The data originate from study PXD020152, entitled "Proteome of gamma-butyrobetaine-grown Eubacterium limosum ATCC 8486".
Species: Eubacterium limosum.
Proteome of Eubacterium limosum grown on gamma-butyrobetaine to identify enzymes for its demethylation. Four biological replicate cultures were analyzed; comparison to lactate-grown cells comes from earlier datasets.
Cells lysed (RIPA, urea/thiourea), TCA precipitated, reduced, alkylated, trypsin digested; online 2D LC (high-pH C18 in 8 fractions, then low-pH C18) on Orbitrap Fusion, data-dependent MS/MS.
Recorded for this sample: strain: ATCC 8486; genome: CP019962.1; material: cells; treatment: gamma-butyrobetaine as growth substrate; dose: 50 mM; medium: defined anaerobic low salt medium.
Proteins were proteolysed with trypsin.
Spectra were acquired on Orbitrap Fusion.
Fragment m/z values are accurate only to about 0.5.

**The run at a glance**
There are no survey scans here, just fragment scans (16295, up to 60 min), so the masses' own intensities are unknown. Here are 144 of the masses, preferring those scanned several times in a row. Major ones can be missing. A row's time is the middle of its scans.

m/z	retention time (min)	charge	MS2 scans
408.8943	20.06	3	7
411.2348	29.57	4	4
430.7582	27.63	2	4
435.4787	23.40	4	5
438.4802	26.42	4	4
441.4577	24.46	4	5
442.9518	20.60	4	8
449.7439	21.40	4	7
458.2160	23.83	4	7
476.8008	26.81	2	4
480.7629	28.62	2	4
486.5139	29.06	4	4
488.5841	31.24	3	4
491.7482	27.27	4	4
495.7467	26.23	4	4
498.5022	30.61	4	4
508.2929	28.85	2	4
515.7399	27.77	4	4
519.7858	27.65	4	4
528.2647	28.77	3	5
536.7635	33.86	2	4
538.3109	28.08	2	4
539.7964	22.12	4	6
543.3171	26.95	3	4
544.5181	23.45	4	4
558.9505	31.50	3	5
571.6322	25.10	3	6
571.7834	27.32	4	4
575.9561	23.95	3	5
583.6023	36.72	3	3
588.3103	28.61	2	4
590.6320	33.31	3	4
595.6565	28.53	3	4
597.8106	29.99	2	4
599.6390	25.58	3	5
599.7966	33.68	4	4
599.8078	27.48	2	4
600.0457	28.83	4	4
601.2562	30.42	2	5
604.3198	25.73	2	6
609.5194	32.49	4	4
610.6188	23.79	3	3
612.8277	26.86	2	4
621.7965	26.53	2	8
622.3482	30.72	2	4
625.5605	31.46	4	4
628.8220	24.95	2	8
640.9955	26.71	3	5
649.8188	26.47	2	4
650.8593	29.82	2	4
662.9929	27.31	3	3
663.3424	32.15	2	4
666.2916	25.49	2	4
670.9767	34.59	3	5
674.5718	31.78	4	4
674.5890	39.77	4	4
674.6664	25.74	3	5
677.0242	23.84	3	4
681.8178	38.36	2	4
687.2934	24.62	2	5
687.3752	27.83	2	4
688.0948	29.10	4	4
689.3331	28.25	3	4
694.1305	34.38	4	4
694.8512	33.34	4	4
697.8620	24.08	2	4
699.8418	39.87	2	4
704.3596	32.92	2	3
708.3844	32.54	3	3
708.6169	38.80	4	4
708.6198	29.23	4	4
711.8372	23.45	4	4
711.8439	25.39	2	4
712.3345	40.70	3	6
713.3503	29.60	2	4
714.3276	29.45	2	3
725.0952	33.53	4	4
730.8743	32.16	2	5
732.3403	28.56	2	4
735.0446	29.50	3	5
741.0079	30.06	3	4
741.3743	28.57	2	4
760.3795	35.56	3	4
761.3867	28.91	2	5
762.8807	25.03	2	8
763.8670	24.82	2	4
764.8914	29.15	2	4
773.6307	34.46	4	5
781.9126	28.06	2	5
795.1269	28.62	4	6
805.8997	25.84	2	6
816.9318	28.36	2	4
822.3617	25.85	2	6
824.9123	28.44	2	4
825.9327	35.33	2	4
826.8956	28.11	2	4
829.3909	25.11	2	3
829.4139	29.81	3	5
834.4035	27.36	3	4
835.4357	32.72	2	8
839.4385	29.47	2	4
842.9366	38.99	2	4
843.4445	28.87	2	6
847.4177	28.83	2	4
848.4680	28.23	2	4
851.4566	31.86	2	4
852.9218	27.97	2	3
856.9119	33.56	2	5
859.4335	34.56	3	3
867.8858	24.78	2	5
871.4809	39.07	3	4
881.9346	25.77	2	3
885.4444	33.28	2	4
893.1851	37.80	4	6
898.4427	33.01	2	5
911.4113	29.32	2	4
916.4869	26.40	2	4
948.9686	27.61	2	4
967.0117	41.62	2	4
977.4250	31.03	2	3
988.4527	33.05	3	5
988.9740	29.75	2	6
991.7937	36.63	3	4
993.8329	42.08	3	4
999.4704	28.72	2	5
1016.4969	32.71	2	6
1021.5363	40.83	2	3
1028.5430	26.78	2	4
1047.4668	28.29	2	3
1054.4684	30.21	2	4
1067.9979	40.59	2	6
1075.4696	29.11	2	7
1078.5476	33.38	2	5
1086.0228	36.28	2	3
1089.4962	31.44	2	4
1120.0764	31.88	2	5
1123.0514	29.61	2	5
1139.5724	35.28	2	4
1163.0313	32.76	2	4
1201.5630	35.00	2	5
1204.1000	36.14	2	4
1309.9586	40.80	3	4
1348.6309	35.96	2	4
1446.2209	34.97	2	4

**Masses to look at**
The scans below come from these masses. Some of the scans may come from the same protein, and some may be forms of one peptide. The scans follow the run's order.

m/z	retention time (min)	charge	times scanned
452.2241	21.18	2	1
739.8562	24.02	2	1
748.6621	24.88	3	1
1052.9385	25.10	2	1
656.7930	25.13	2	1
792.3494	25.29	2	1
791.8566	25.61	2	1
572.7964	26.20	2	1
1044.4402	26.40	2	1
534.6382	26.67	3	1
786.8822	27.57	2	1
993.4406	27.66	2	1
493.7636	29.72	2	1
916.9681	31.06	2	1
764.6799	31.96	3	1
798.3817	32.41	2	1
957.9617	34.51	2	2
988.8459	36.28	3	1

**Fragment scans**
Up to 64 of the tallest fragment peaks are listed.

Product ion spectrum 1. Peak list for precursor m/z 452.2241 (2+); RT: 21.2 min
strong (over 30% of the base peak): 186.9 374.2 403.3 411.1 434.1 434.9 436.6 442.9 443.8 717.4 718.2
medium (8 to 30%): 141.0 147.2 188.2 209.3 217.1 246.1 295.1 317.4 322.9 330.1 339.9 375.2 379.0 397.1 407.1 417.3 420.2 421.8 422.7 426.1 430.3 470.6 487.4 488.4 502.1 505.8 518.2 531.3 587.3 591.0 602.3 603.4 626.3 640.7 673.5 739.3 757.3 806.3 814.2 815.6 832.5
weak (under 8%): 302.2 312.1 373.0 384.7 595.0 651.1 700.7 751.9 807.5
What each peak is: y1 (147.2) | y2 (246.1) | y4 (374.2) | y5 (487.4) | y6 (602.3) | y7 (717.4) | y8 (832.5) | b2 (186.9) | b3 (302.2) | b6 (587.3) | b8 (757.3) | b8-H2O (739.3) | precursor-H2O^2 (442.9) | y4 13C (375.2) | y7 13C (718.2)
Assignment: ADDDLGAVK [almost certain, 99%]
Source protein: Uncharacterized protein (B2M23_10745, A0AAC9W3K5)

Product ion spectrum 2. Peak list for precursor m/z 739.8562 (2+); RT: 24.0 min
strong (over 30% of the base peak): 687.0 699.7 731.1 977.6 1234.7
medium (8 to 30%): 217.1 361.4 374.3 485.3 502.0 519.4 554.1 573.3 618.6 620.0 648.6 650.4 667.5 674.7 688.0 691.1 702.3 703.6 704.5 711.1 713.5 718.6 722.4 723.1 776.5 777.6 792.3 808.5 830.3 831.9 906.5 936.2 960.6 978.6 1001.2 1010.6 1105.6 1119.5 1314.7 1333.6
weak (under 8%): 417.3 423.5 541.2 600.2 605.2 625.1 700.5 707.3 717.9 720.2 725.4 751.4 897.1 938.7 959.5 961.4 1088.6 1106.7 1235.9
What each peak is: y3 (361.4) | y5 (519.4) | y6 (648.6) | y7 (777.6) | y8 (906.5) | y9 (977.6) | y10 (1105.6) | y11 (1234.7) | y12^2 (674.7) | b3 (374.3) | b5 (573.3) | b6 (702.3) | y9-H2O (959.5) | y10-NH3 (1088.6) | b4-NH3 (485.3) | b12-H2O (1314.7) | a2 (217.1) | b8 or y9-NH3 (960.6) | precursor-H2O^2 (731.1) | y9 13C (978.6) | y10 13C (1106.7)
Assignment: MIEQAEEEGTLTK [almost certain, 99%]
Source protein: cysteine synthase (cysM, A0AAC9W502)

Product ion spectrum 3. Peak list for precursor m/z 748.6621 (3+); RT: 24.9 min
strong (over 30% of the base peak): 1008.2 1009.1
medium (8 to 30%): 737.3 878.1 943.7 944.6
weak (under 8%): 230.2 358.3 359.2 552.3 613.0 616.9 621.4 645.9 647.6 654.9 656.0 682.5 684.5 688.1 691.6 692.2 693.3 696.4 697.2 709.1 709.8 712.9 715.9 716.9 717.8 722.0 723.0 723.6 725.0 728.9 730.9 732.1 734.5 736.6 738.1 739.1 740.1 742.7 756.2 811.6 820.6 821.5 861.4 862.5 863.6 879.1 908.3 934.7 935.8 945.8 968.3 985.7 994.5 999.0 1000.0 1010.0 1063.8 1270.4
What each peak is: y11^2 (656.0) | y12^2 (691.6) | y13^2 (756.2) | y14^2 (820.6) | y15^2 (878.1) | y16^2 (943.7) | y17^2 (1008.2) | b2 (230.2) | b3 (359.2) | y17-H2O^2 (999.0) | precursor-H2O^3 (742.7)
Assignment: TQEMDEEASNDSTINEFKR [almost certain, 99%]
Source protein: Uncharacterized protein (B2M23_10745, A0AAC9W3K5)

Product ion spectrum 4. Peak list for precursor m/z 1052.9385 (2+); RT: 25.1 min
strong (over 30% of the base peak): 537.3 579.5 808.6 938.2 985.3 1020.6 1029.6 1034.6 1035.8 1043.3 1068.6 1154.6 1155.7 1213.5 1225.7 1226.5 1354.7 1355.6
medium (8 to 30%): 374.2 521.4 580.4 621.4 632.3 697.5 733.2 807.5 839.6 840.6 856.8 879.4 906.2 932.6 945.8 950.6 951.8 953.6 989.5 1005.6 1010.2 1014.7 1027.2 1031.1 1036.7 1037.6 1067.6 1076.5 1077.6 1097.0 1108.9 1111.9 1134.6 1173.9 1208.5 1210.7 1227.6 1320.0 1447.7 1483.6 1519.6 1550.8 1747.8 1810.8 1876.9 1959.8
What each peak is: y4 (537.3) | y8 (953.6) | y9 (1067.6) | y10 (1154.6) | y11 (1225.7) | y12 (1354.7) | y13 (1483.6) | y16^2 (938.2) | b5 (621.4) | b7 (879.4) | b8 (950.6) | b9 (1037.6) | b16 (1810.8) | b6-NH3 (733.2) | b8-H2O (932.6) | b10-NH3 (1134.6) | b14-NH3 (1550.8) | precursor-H2O^2 (1043.3) | b8 13C (951.8) | y12 13C (1355.6)
Assignment: TQEM(+15.99)DEEASNDSTINEFK picked at isotope +1 [almost certain, 99%]
Source protein: Uncharacterized protein (B2M23_10745, A0AAC9W3K5)

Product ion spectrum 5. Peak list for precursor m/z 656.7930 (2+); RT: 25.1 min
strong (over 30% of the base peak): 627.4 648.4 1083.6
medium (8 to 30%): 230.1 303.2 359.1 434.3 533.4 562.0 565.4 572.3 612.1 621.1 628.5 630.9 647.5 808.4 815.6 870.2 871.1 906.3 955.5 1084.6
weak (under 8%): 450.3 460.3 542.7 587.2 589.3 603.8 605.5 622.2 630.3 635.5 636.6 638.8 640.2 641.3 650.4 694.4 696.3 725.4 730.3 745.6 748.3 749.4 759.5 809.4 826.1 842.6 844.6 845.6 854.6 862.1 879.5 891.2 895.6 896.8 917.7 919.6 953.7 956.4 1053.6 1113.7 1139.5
What each peak is: y2 (303.2) | y3 (434.3) | y4 (565.4) | y5 (694.4) | y6 (808.4) | y7 (955.5) | y8 (1083.6) | b2 (230.1) | b6 (748.3) | b7 (879.5) | y8-H2O^2 (533.4) | b6-H2O (730.3) | y6 13C (809.4) | y7 13C (956.4) | y8 13C (1084.6)
Assignment: TQQFNEMMQR [almost certain, 99%]
Source protein: Uncharacterized protein (B2M23_10745, A0AAC9W3K5)

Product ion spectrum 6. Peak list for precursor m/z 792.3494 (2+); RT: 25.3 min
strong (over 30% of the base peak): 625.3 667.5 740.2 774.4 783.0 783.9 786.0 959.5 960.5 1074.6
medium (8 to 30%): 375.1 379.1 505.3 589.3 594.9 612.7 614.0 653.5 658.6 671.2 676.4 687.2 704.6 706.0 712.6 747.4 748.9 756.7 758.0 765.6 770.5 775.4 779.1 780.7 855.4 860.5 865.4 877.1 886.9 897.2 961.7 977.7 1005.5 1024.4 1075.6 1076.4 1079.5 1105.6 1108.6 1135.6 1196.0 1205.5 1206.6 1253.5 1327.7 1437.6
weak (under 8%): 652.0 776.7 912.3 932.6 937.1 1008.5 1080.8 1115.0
What each peak is: y5 (589.3) | y6 (676.4) | y9 (959.5) | y10 (1074.6) | y11 (1205.5) | y12^2 (667.5) | y13^2 (748.9) | b3 (379.1) | b5 (625.3) | b11 (1253.5) | b13 (1437.6) | y7-NH3 (774.4) | precursor-H2O^2 (783.0) | y7-NH3 13C (775.4) | y9 13C (960.5) | y10 13C (1075.6) | y11 13C (1206.6)
Assignment: SYQMDPAN(+0.98)SEEALK [highly likely, 95%]
Source protein: Delta-aminolevulinic acid dehydratase (B2M23_11555, A0AAC9QUQ0)

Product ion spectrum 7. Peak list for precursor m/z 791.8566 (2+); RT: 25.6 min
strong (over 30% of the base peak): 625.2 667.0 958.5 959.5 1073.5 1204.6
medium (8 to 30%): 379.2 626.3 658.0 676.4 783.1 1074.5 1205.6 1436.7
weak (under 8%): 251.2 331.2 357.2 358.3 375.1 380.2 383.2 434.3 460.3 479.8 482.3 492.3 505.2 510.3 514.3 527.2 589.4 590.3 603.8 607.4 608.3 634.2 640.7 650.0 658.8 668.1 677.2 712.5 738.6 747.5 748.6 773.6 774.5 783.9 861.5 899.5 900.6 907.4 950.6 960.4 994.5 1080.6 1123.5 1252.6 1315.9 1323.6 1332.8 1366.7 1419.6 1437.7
Relative to scan 6, this peptide measures about 0.99 Da lighter. Recurring here: scan 6's b3, b5, y5 and y6.
What each peak is: y4 (460.3) | y5 (589.4) | y6 (676.4) | y8 (861.5) | y9 (958.5) | y9^2 (479.8) | y10 (1073.5) | y11 (1204.6) | y12 (1332.8) | y12^2 (667.0) | b2 (251.2) | b3 (379.2) | b4 (510.3) | b5 (625.2) | b8 (907.4) | b9 (994.5) | b10 (1123.5) | b11 (1252.6) | b12 (1323.6) | b13 (1436.7) | y12-H2O^2 (658.0) | b4-H2O (492.3) | b5-H2O (607.4) | b13-NH3 (1419.6) | precursor-H2O^2 (783.1) | b3 13C (380.2) | b5 13C (626.3) | y9 13C (959.5) | y10 13C (1074.5) | y11 13C (1205.6) | b13 13C (1437.7)
Assignment: SYQMDPANSEEALK [almost certain, 99%]
Source protein: Delta-aminolevulinic acid dehydratase (B2M23_11555, A0AAC9QUQ0)

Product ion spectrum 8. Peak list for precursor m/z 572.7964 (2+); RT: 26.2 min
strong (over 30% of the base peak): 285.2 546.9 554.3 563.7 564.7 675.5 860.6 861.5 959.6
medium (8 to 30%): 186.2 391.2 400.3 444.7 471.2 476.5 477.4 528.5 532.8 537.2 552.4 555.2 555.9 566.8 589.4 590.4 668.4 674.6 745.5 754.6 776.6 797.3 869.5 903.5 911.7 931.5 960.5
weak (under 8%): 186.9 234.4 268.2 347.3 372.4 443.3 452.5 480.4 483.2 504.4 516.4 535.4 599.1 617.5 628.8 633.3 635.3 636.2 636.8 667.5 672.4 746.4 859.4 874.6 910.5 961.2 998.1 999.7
What each peak is: y3 (391.2) | y4 (504.4) | y5 (617.5) | y6 (674.6) | y7 (745.5) | y8 (860.6) | y9 (959.6) | y9^2 (480.4) | b2 (186.2) | b3 (285.2) | b4 (400.3) | b5 (471.2) | b8 (754.6) | b9 (869.5) | b3-NH3 (268.2) | a4 (372.4) | a5 (443.3) | precursor-H2O^2 (563.7) | y7 13C (746.4) | y8 13C (861.5) | y9 13C (960.5)
Assignment: NAVDAGLLDEK [almost certain, 99%]
Source protein: Delta-aminolevulinic acid dehydratase (B2M23_11555, A0AAC9QUQ0)

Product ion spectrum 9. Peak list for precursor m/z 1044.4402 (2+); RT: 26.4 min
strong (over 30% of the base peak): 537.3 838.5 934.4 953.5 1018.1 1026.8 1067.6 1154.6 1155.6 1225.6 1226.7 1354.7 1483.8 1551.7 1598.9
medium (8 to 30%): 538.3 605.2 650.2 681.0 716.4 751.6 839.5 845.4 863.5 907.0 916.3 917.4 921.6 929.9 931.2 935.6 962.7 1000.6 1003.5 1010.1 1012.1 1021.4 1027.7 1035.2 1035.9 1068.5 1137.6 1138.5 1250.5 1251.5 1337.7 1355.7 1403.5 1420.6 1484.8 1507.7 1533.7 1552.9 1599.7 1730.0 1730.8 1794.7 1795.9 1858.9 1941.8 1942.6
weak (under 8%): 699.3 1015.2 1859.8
What each peak is: y4 (537.3) | y6 (751.6) | y7 (838.5) | y8 (953.5) | y9 (1067.6) | y10 (1154.6) | y11 (1225.6) | y12 (1354.7) | y13 (1483.8) | y14 (1598.9) | y16 (1858.9) | y16^2 (929.9) | b5 (605.2) | b7 (863.5) | b8 (934.4) | b9 (1021.4) | b11 (1250.5) | b14 (1551.7) | b16 (1794.7) | b17 (1941.8) | y10-NH3 (1137.6) | b6-H2O (716.4) | b7-H2O (845.4) | b8-H2O (916.3) | b8-NH3 (917.4) | b9-H2O (1003.5) | b13-H2O (1420.6) | b14-H2O (1533.7) | y12-NH3 or b12 (1337.7) | y4 13C (538.3) | y7 13C (839.5) | y9 13C (1068.5) | y10 13C (1155.6) | y11 13C (1226.7) | b11 13C (1251.5) | y12 13C (1355.7) | y13 13C (1484.8) | b14 13C (1552.9) | y14 13C (1599.7) | b16 13C (1795.9) | y16 13C (1859.8) | b17 13C (1942.6)
Assignment: TQEMDEEASNDSTINEFK [almost certain, 99%]
Source protein: Uncharacterized protein (B2M23_10745, A0AAC9W3K5)

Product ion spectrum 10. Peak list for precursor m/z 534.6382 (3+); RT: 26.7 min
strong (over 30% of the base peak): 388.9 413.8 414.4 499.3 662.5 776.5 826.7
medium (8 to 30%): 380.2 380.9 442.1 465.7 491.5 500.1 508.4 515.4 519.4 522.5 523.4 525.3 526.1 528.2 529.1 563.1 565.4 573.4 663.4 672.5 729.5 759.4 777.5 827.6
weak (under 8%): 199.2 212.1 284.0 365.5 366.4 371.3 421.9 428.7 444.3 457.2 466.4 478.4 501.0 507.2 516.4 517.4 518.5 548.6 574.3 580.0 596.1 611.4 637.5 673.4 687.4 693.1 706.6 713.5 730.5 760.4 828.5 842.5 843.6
What each peak is: y5 (573.4) | y6 (672.5) | y7 (729.5) | y8 (826.7) | y8^2 (413.8) | y10^2 (519.4) | y11^2 (563.1) | b4 (478.4) | b5 (565.4) | b6 (662.5) | b7 (776.5) | b7^2 (388.9) | b9^2 (465.7) | b10^2 (515.4) | b11^2 (580.0) | b13^2 (693.1) | b7-NH3 (759.4) | precursor-H2O^3 (529.1) | y5 13C (574.3) | b6 13C (663.4) | y6 13C (673.4) | y7 13C (730.5) | b7-NH3 13C (760.4) | b7 13C (777.5) | y8 13C (827.6)
Assignment: LNHLSPNPGVEIIAK [almost certain, 99%]
Source protein: cysteine synthase (cysM, A0AAC9W502)

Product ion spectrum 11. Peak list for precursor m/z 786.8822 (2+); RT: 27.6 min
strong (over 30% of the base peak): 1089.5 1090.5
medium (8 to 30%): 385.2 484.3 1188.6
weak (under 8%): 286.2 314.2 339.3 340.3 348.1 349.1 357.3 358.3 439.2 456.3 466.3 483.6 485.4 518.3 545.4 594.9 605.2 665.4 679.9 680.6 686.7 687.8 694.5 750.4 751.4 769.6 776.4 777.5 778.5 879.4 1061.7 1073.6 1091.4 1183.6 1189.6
What each peak is: y6 (750.4) | y9 (1089.5) | y9^2 (545.4) | y10 (1188.6) | b3 (286.2) | b4 (385.2) | b5 (484.3) | b7 (694.5) | b11 (1183.6) | b5-H2O (466.3) | a4 (357.3) | a5 (456.3) | b5 13C (485.4) | y9 13C (1090.5) | y10 13C (1189.6)
Assignment: VDAVVPIENDMNEK [almost certain, 99%]
Source protein: Uncharacterized protein (B2M23_10745, A0AAC9W3K5)

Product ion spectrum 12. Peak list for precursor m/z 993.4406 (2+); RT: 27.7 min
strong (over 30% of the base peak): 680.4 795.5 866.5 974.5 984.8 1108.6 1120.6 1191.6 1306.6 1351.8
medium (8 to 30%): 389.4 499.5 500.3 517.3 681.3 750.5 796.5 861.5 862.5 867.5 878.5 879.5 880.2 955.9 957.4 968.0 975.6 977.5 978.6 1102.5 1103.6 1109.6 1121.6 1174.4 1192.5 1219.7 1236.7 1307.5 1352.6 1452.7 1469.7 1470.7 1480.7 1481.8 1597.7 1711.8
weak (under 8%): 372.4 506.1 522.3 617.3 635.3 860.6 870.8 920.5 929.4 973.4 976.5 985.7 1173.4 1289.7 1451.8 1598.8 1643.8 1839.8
What each peak is: y3 (389.4) | y4 (517.3) | y5 (680.4) | y6 (795.5) | y7 (866.5) | y9 (1108.6) | y10 (1236.7) | y11 (1351.8) | y12 (1480.7) | y13 (1643.8) | b5 (635.3) | b6 (750.5) | b7 (878.5) | b9 (1120.6) | b10 (1191.6) | b11 (1306.6) | b12 (1469.7) | b13 (1597.7) | b14 (1711.8) | b15 (1839.8) | y3-NH3 (372.4) | y4-NH3 (500.3) | y8-H2O (977.5) | y10-NH3 (1219.7) | b5-H2O (617.3) | b7-H2O (860.6) | b7-NH3 (861.5) | b8-H2O (973.4) | b8-NH3 (974.5) | b9-H2O (1102.5) | b9-NH3 (1103.6) | b11-NH3 (1289.7) | b12-H2O (1451.8) | b12-NH3 (1452.7) | precursor-H2O^2 (984.8) | y5 13C (681.3) | y6 13C (796.5) | b7-NH3 13C (862.5) | y7 13C (867.5) | b8-NH3 13C (975.6) | y8-H2O 13C (978.6) | y9 13C (1109.6) | b9 13C (1121.6) | b10 13C (1192.5) | b11 13C (1307.5) | y11 13C (1352.6) | b12 13C (1470.7) | y12 13C (1481.8) | b13 13C (1598.8)
Assignment: IDNYEDQIEADYQNQK [almost certain, 99%]
Source protein: Uncharacterized protein (B2M23_10745, A0AAC9W3K5)

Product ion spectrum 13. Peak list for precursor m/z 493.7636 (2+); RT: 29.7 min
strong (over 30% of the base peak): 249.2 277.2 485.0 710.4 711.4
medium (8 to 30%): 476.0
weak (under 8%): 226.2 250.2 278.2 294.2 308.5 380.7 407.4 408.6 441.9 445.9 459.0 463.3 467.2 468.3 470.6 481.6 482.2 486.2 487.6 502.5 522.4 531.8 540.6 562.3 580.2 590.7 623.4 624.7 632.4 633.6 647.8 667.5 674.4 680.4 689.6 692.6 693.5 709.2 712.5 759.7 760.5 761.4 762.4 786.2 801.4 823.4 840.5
What each peak is: y5 (623.4) | y6 (710.4) | b2 (277.2) | a2 (249.2) | precursor-H2O^2 (485.0) | y6 13C (711.4)
Assignment: YLSTDLFK [almost certain, 99%]
Source protein: cysteine synthase (cysM, A0AAC9W502)

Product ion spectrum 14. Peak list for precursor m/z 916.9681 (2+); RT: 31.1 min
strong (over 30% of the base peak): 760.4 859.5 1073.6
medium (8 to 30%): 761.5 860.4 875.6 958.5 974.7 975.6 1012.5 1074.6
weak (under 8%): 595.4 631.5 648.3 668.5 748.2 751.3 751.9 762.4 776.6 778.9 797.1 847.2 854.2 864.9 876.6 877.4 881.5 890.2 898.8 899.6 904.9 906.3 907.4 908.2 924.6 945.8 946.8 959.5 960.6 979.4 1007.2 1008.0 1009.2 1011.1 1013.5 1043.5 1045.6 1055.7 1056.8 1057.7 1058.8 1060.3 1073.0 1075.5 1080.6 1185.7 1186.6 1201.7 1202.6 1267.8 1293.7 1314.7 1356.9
What each peak is: y7 (760.4) | y8 (859.5) | y9 (958.5) | y10 (1057.7) | y11 (1185.7) | y12 (1314.7) | y14^2 (778.9) | b7 (875.6) | b8 (974.7) | b9 (1073.6) | precursor-H2O^2 (908.2) | y7 13C (761.5) | y8 13C (860.4) | b7 13C (876.6) | y9 13C (959.5) | b8 13C (975.6) | b9 13C (1074.6) | y11 13C (1186.6)
Assignment: YLEIEQVVVPGENSEK [almost certain, 99%]
Source protein: ATP:glycerol 3-phosphotransferase (B2M23_11995, A0AAC9QYD3)

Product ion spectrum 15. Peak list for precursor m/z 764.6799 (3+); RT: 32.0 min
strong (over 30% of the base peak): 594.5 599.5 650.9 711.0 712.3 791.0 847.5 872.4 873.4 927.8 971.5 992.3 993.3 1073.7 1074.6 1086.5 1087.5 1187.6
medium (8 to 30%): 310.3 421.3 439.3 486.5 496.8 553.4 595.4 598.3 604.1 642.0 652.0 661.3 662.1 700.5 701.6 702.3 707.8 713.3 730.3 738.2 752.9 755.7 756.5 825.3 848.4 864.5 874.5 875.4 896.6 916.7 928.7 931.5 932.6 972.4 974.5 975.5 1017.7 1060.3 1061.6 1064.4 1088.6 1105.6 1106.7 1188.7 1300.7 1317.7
What each peak is: y2 (310.3) | y3 (439.3) | y5 (712.3) | y6 (872.4) | y7 (971.5) | y7^2 (486.5) | y8 (1086.5) | y9 (1187.6) | y9^2 (594.5) | y10 (1300.7) | y10^2 (650.9) | y11^2 (700.5) | b6 (730.3) | b8^2 (496.8) | b9 (1105.6) | b9^2 (553.4) | b10^2 (604.1) | b11^2 (661.3) | b12^2 (711.0) | b13^2 (791.0) | b15^2 (927.8) | b16^2 (992.3) | b17^2 (1073.7) | y3-H2O (421.3) | b7-H2O (875.4) | b8-H2O (974.5) | y4 or b5 (599.5) | y13^2 or b14^2 (847.5) | y5 13C (713.3) | y6 13C (873.4) | y7 13C (972.4) | y8 13C (1087.5) | y9 13C (1188.7)
Assignment: EKDPEMYVITDVC(+57.02)LC(+57.02)EYK [almost certain, 99%]
Source protein: Delta-aminolevulinic acid dehydratase (B2M23_11555, A0AAC9QUQ0)

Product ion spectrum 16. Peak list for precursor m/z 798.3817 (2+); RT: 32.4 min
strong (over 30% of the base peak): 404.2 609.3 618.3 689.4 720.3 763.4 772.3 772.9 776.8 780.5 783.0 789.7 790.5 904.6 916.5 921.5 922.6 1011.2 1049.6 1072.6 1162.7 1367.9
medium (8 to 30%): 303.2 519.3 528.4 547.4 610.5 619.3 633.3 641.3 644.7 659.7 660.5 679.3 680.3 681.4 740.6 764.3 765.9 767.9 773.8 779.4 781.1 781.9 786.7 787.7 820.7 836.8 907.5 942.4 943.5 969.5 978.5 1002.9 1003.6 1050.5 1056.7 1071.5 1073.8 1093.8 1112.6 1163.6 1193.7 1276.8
What each peak is: y3 (303.2) | y4 (404.2) | y6 (618.3) | y7 (689.4) | y9 (921.5) | y10 (1049.6) | y11 (1162.7) | b5 (547.4) | b8 (907.5) | b9 (978.5) | a5 (519.3) | precursor-H2O^2 (789.7) | y6 13C (619.3) | y10 13C (1050.5) | y11 13C (1163.6)
Assignment: SC(+57.02)SVLQTMADVTGAR [almost certain, 99%]
Source protein: ATP:glycerol 3-phosphotransferase (B2M23_11995, A0AAC9QYD3)

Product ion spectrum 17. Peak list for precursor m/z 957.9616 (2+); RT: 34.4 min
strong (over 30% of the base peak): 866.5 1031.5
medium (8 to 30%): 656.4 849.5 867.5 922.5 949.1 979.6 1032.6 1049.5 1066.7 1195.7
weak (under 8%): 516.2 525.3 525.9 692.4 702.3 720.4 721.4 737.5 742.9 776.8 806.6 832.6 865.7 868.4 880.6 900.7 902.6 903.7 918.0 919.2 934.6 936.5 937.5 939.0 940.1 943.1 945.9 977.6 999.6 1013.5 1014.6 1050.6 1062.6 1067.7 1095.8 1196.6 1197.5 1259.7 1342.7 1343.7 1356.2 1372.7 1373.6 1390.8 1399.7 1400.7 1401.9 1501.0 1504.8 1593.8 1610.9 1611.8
What each peak is: y5 (525.3) | y6 (656.4) | y8 (866.5) | y9 (979.6) | y10 (1066.7) | y11 (1195.7) | y12 (1342.7) | y13 (1399.7) | y17^2 (922.5) | b5 (516.2) | b7 (720.4) | b8 (849.5) | b9 (936.5) | b10 (1049.5) | b12 (1259.7) | b13 (1390.8) | b15 (1610.9) | b10-H2O (1031.5) | b13-H2O (1372.7) | b15-NH3 (1593.8) | precursor-H2O^2 (949.1) | b7 13C (721.4) | y8 13C (867.5) | b10-H2O 13C (1032.6) | b10 13C (1050.6) | y10 13C (1067.7) | y11 13C (1196.6) | y12 13C (1343.7) | y13 13C (1400.7) | b15 13C (1611.8)
Assignment: ALDDTGFESIPIMGYSAK [almost certain, 99%]
Source protein: Delta-aminolevulinic acid dehydratase (B2M23_11555, A0AAC9QUQ0)

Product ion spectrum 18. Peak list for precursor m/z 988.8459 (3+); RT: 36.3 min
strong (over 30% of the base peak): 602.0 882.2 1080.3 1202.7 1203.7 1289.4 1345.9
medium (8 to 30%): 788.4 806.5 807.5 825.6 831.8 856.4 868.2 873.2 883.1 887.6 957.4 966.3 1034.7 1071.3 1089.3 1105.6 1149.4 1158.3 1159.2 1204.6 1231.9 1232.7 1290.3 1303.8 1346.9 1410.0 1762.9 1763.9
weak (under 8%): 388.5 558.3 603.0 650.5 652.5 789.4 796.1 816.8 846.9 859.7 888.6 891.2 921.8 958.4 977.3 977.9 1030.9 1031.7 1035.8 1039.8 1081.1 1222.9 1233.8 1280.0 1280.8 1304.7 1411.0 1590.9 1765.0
What each peak is: y3 (388.5) | y5 (558.3) | y7 (788.4) | y8 (887.6) | y9 (1034.7) | y10 (1105.6) | y11 (1202.7) | y11^2 (602.0) | y12 (1303.8) | y12^2 (652.5) | y19^2 (1031.7) | y20^2 (1080.3) | y22^2 (1158.3) | y23^2 (1231.9) | b5 (650.5) | b7 (806.5) | b14 (1590.9) | b14^2 (796.1) | b15^2 (831.8) | b16 (1762.9) | b16^2 (882.2) | b18^2 (966.3) | b19^2 (1039.8) | b20^2 (1089.3) | b23^2 (1232.7) | b24^2 (1289.4) | b25^2 (1345.9) | b26^2 (1410.0) | y20-H2O^2 (1071.3) | y22-H2O^2 (1149.4) | b16-H2O^2 (873.2) | y7 13C (789.4) | b7 13C (807.5) | y8 13C (888.6) | y9 13C (1035.8) | y11 13C (1203.7) | y12 13C (1304.7) | b16 13C (1763.9)
Assignment: YIILFGVPDEKDAEATPAFVDDGIIQK [almost certain, 99%]
Source protein: Delta-aminolevulinic acid dehydratase (B2M23_11555, A0AAC9QUQ0)

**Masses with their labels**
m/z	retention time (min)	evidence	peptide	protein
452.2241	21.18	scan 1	ADDDLGAVK	Uncharacterized protein (A0AAC9W3K5)
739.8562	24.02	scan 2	MIEQAEEEGTLTK	cysM
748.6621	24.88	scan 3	TQEMDEEASNDSTINEFKR	Uncharacterized protein (A0AAC9W3K5)
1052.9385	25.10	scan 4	TQEM(+15.99)DEEASNDSTINEFK picked at isotope +1	Uncharacterized protein (A0AAC9W3K5)
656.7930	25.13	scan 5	TQQFNEMMQR	Uncharacterized protein (A0AAC9W3K5)
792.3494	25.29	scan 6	SYQMDPAN(+0.98)SEEALK	Delta-aminolevulinic acid dehydratase (A0AAC9QUQ0)
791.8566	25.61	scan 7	SYQMDPANSEEALK	Delta-aminolevulinic acid dehydratase (A0AAC9QUQ0)
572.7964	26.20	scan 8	NAVDAGLLDEK	Delta-aminolevulinic acid dehydratase (A0AAC9QUQ0)
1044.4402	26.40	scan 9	TQEMDEEASNDSTINEFK	Uncharacterized protein (A0AAC9W3K5)
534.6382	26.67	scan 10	LNHLSPNPGVEIIAK	cysM
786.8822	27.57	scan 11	VDAVVPIENDMNEK	Uncharacterized protein (A0AAC9W3K5)
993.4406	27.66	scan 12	IDNYEDQIEADYQNQK	Uncharacterized protein (A0AAC9W3K5)
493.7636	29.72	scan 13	YLSTDLFK	cysM
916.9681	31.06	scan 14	YLEIEQVVVPGENSEK	ATP:glycerol 3-phosphotransferase (A0AAC9QYD3)
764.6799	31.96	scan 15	EKDPEMYVITDVC(+57.02)LC(+57.02)EYK	Delta-aminolevulinic acid dehydratase (A0AAC9QUQ0)
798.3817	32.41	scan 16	SC(+57.02)SVLQTMADVTGAR	ATP:glycerol 3-phosphotransferase (A0AAC9QYD3)
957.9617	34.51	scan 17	ALDDTGFESIPIMGYSAK	Delta-aminolevulinic acid dehydratase (A0AAC9QUQ0)
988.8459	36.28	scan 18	YIILFGVPDEKDAEATPAFVDDGIIQK	Delta-aminolevulinic acid dehydratase (A0AAC9QUQ0)

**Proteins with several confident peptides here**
- Scans 1, 3, 4, 5, 9, 11 and 12: 6 peptides of Uncharacterized protein (B2M23_10745, A0AAC9W3K5). These scans cover residues 39-57, 66-89, 97-112 and 128-136 of its 147 residues.
- Scans 2, 10 and 13: 3 peptides of cysteine synthase (cysM, A0AAC9W502). These scans cover residues 17-31, 49-61 and 289-296 of its 297 residues.
- Scans 6, 7, 8, 15, 17 and 18: 5 peptides of Delta-aminolevulinic acid dehydratase (B2M23_11555, A0AAC9QUQ0). These scans cover residues 70-96, 103-120, 174-191, 215-228 and 278-288 of its 321 residues.
- Scans 14 and 16: 2 peptides of ATP:glycerol 3-phosphotransferase (B2M23_11995, A0AAC9QYD3). These scans cover residues 412-426 and 459-474 of its 494 residues.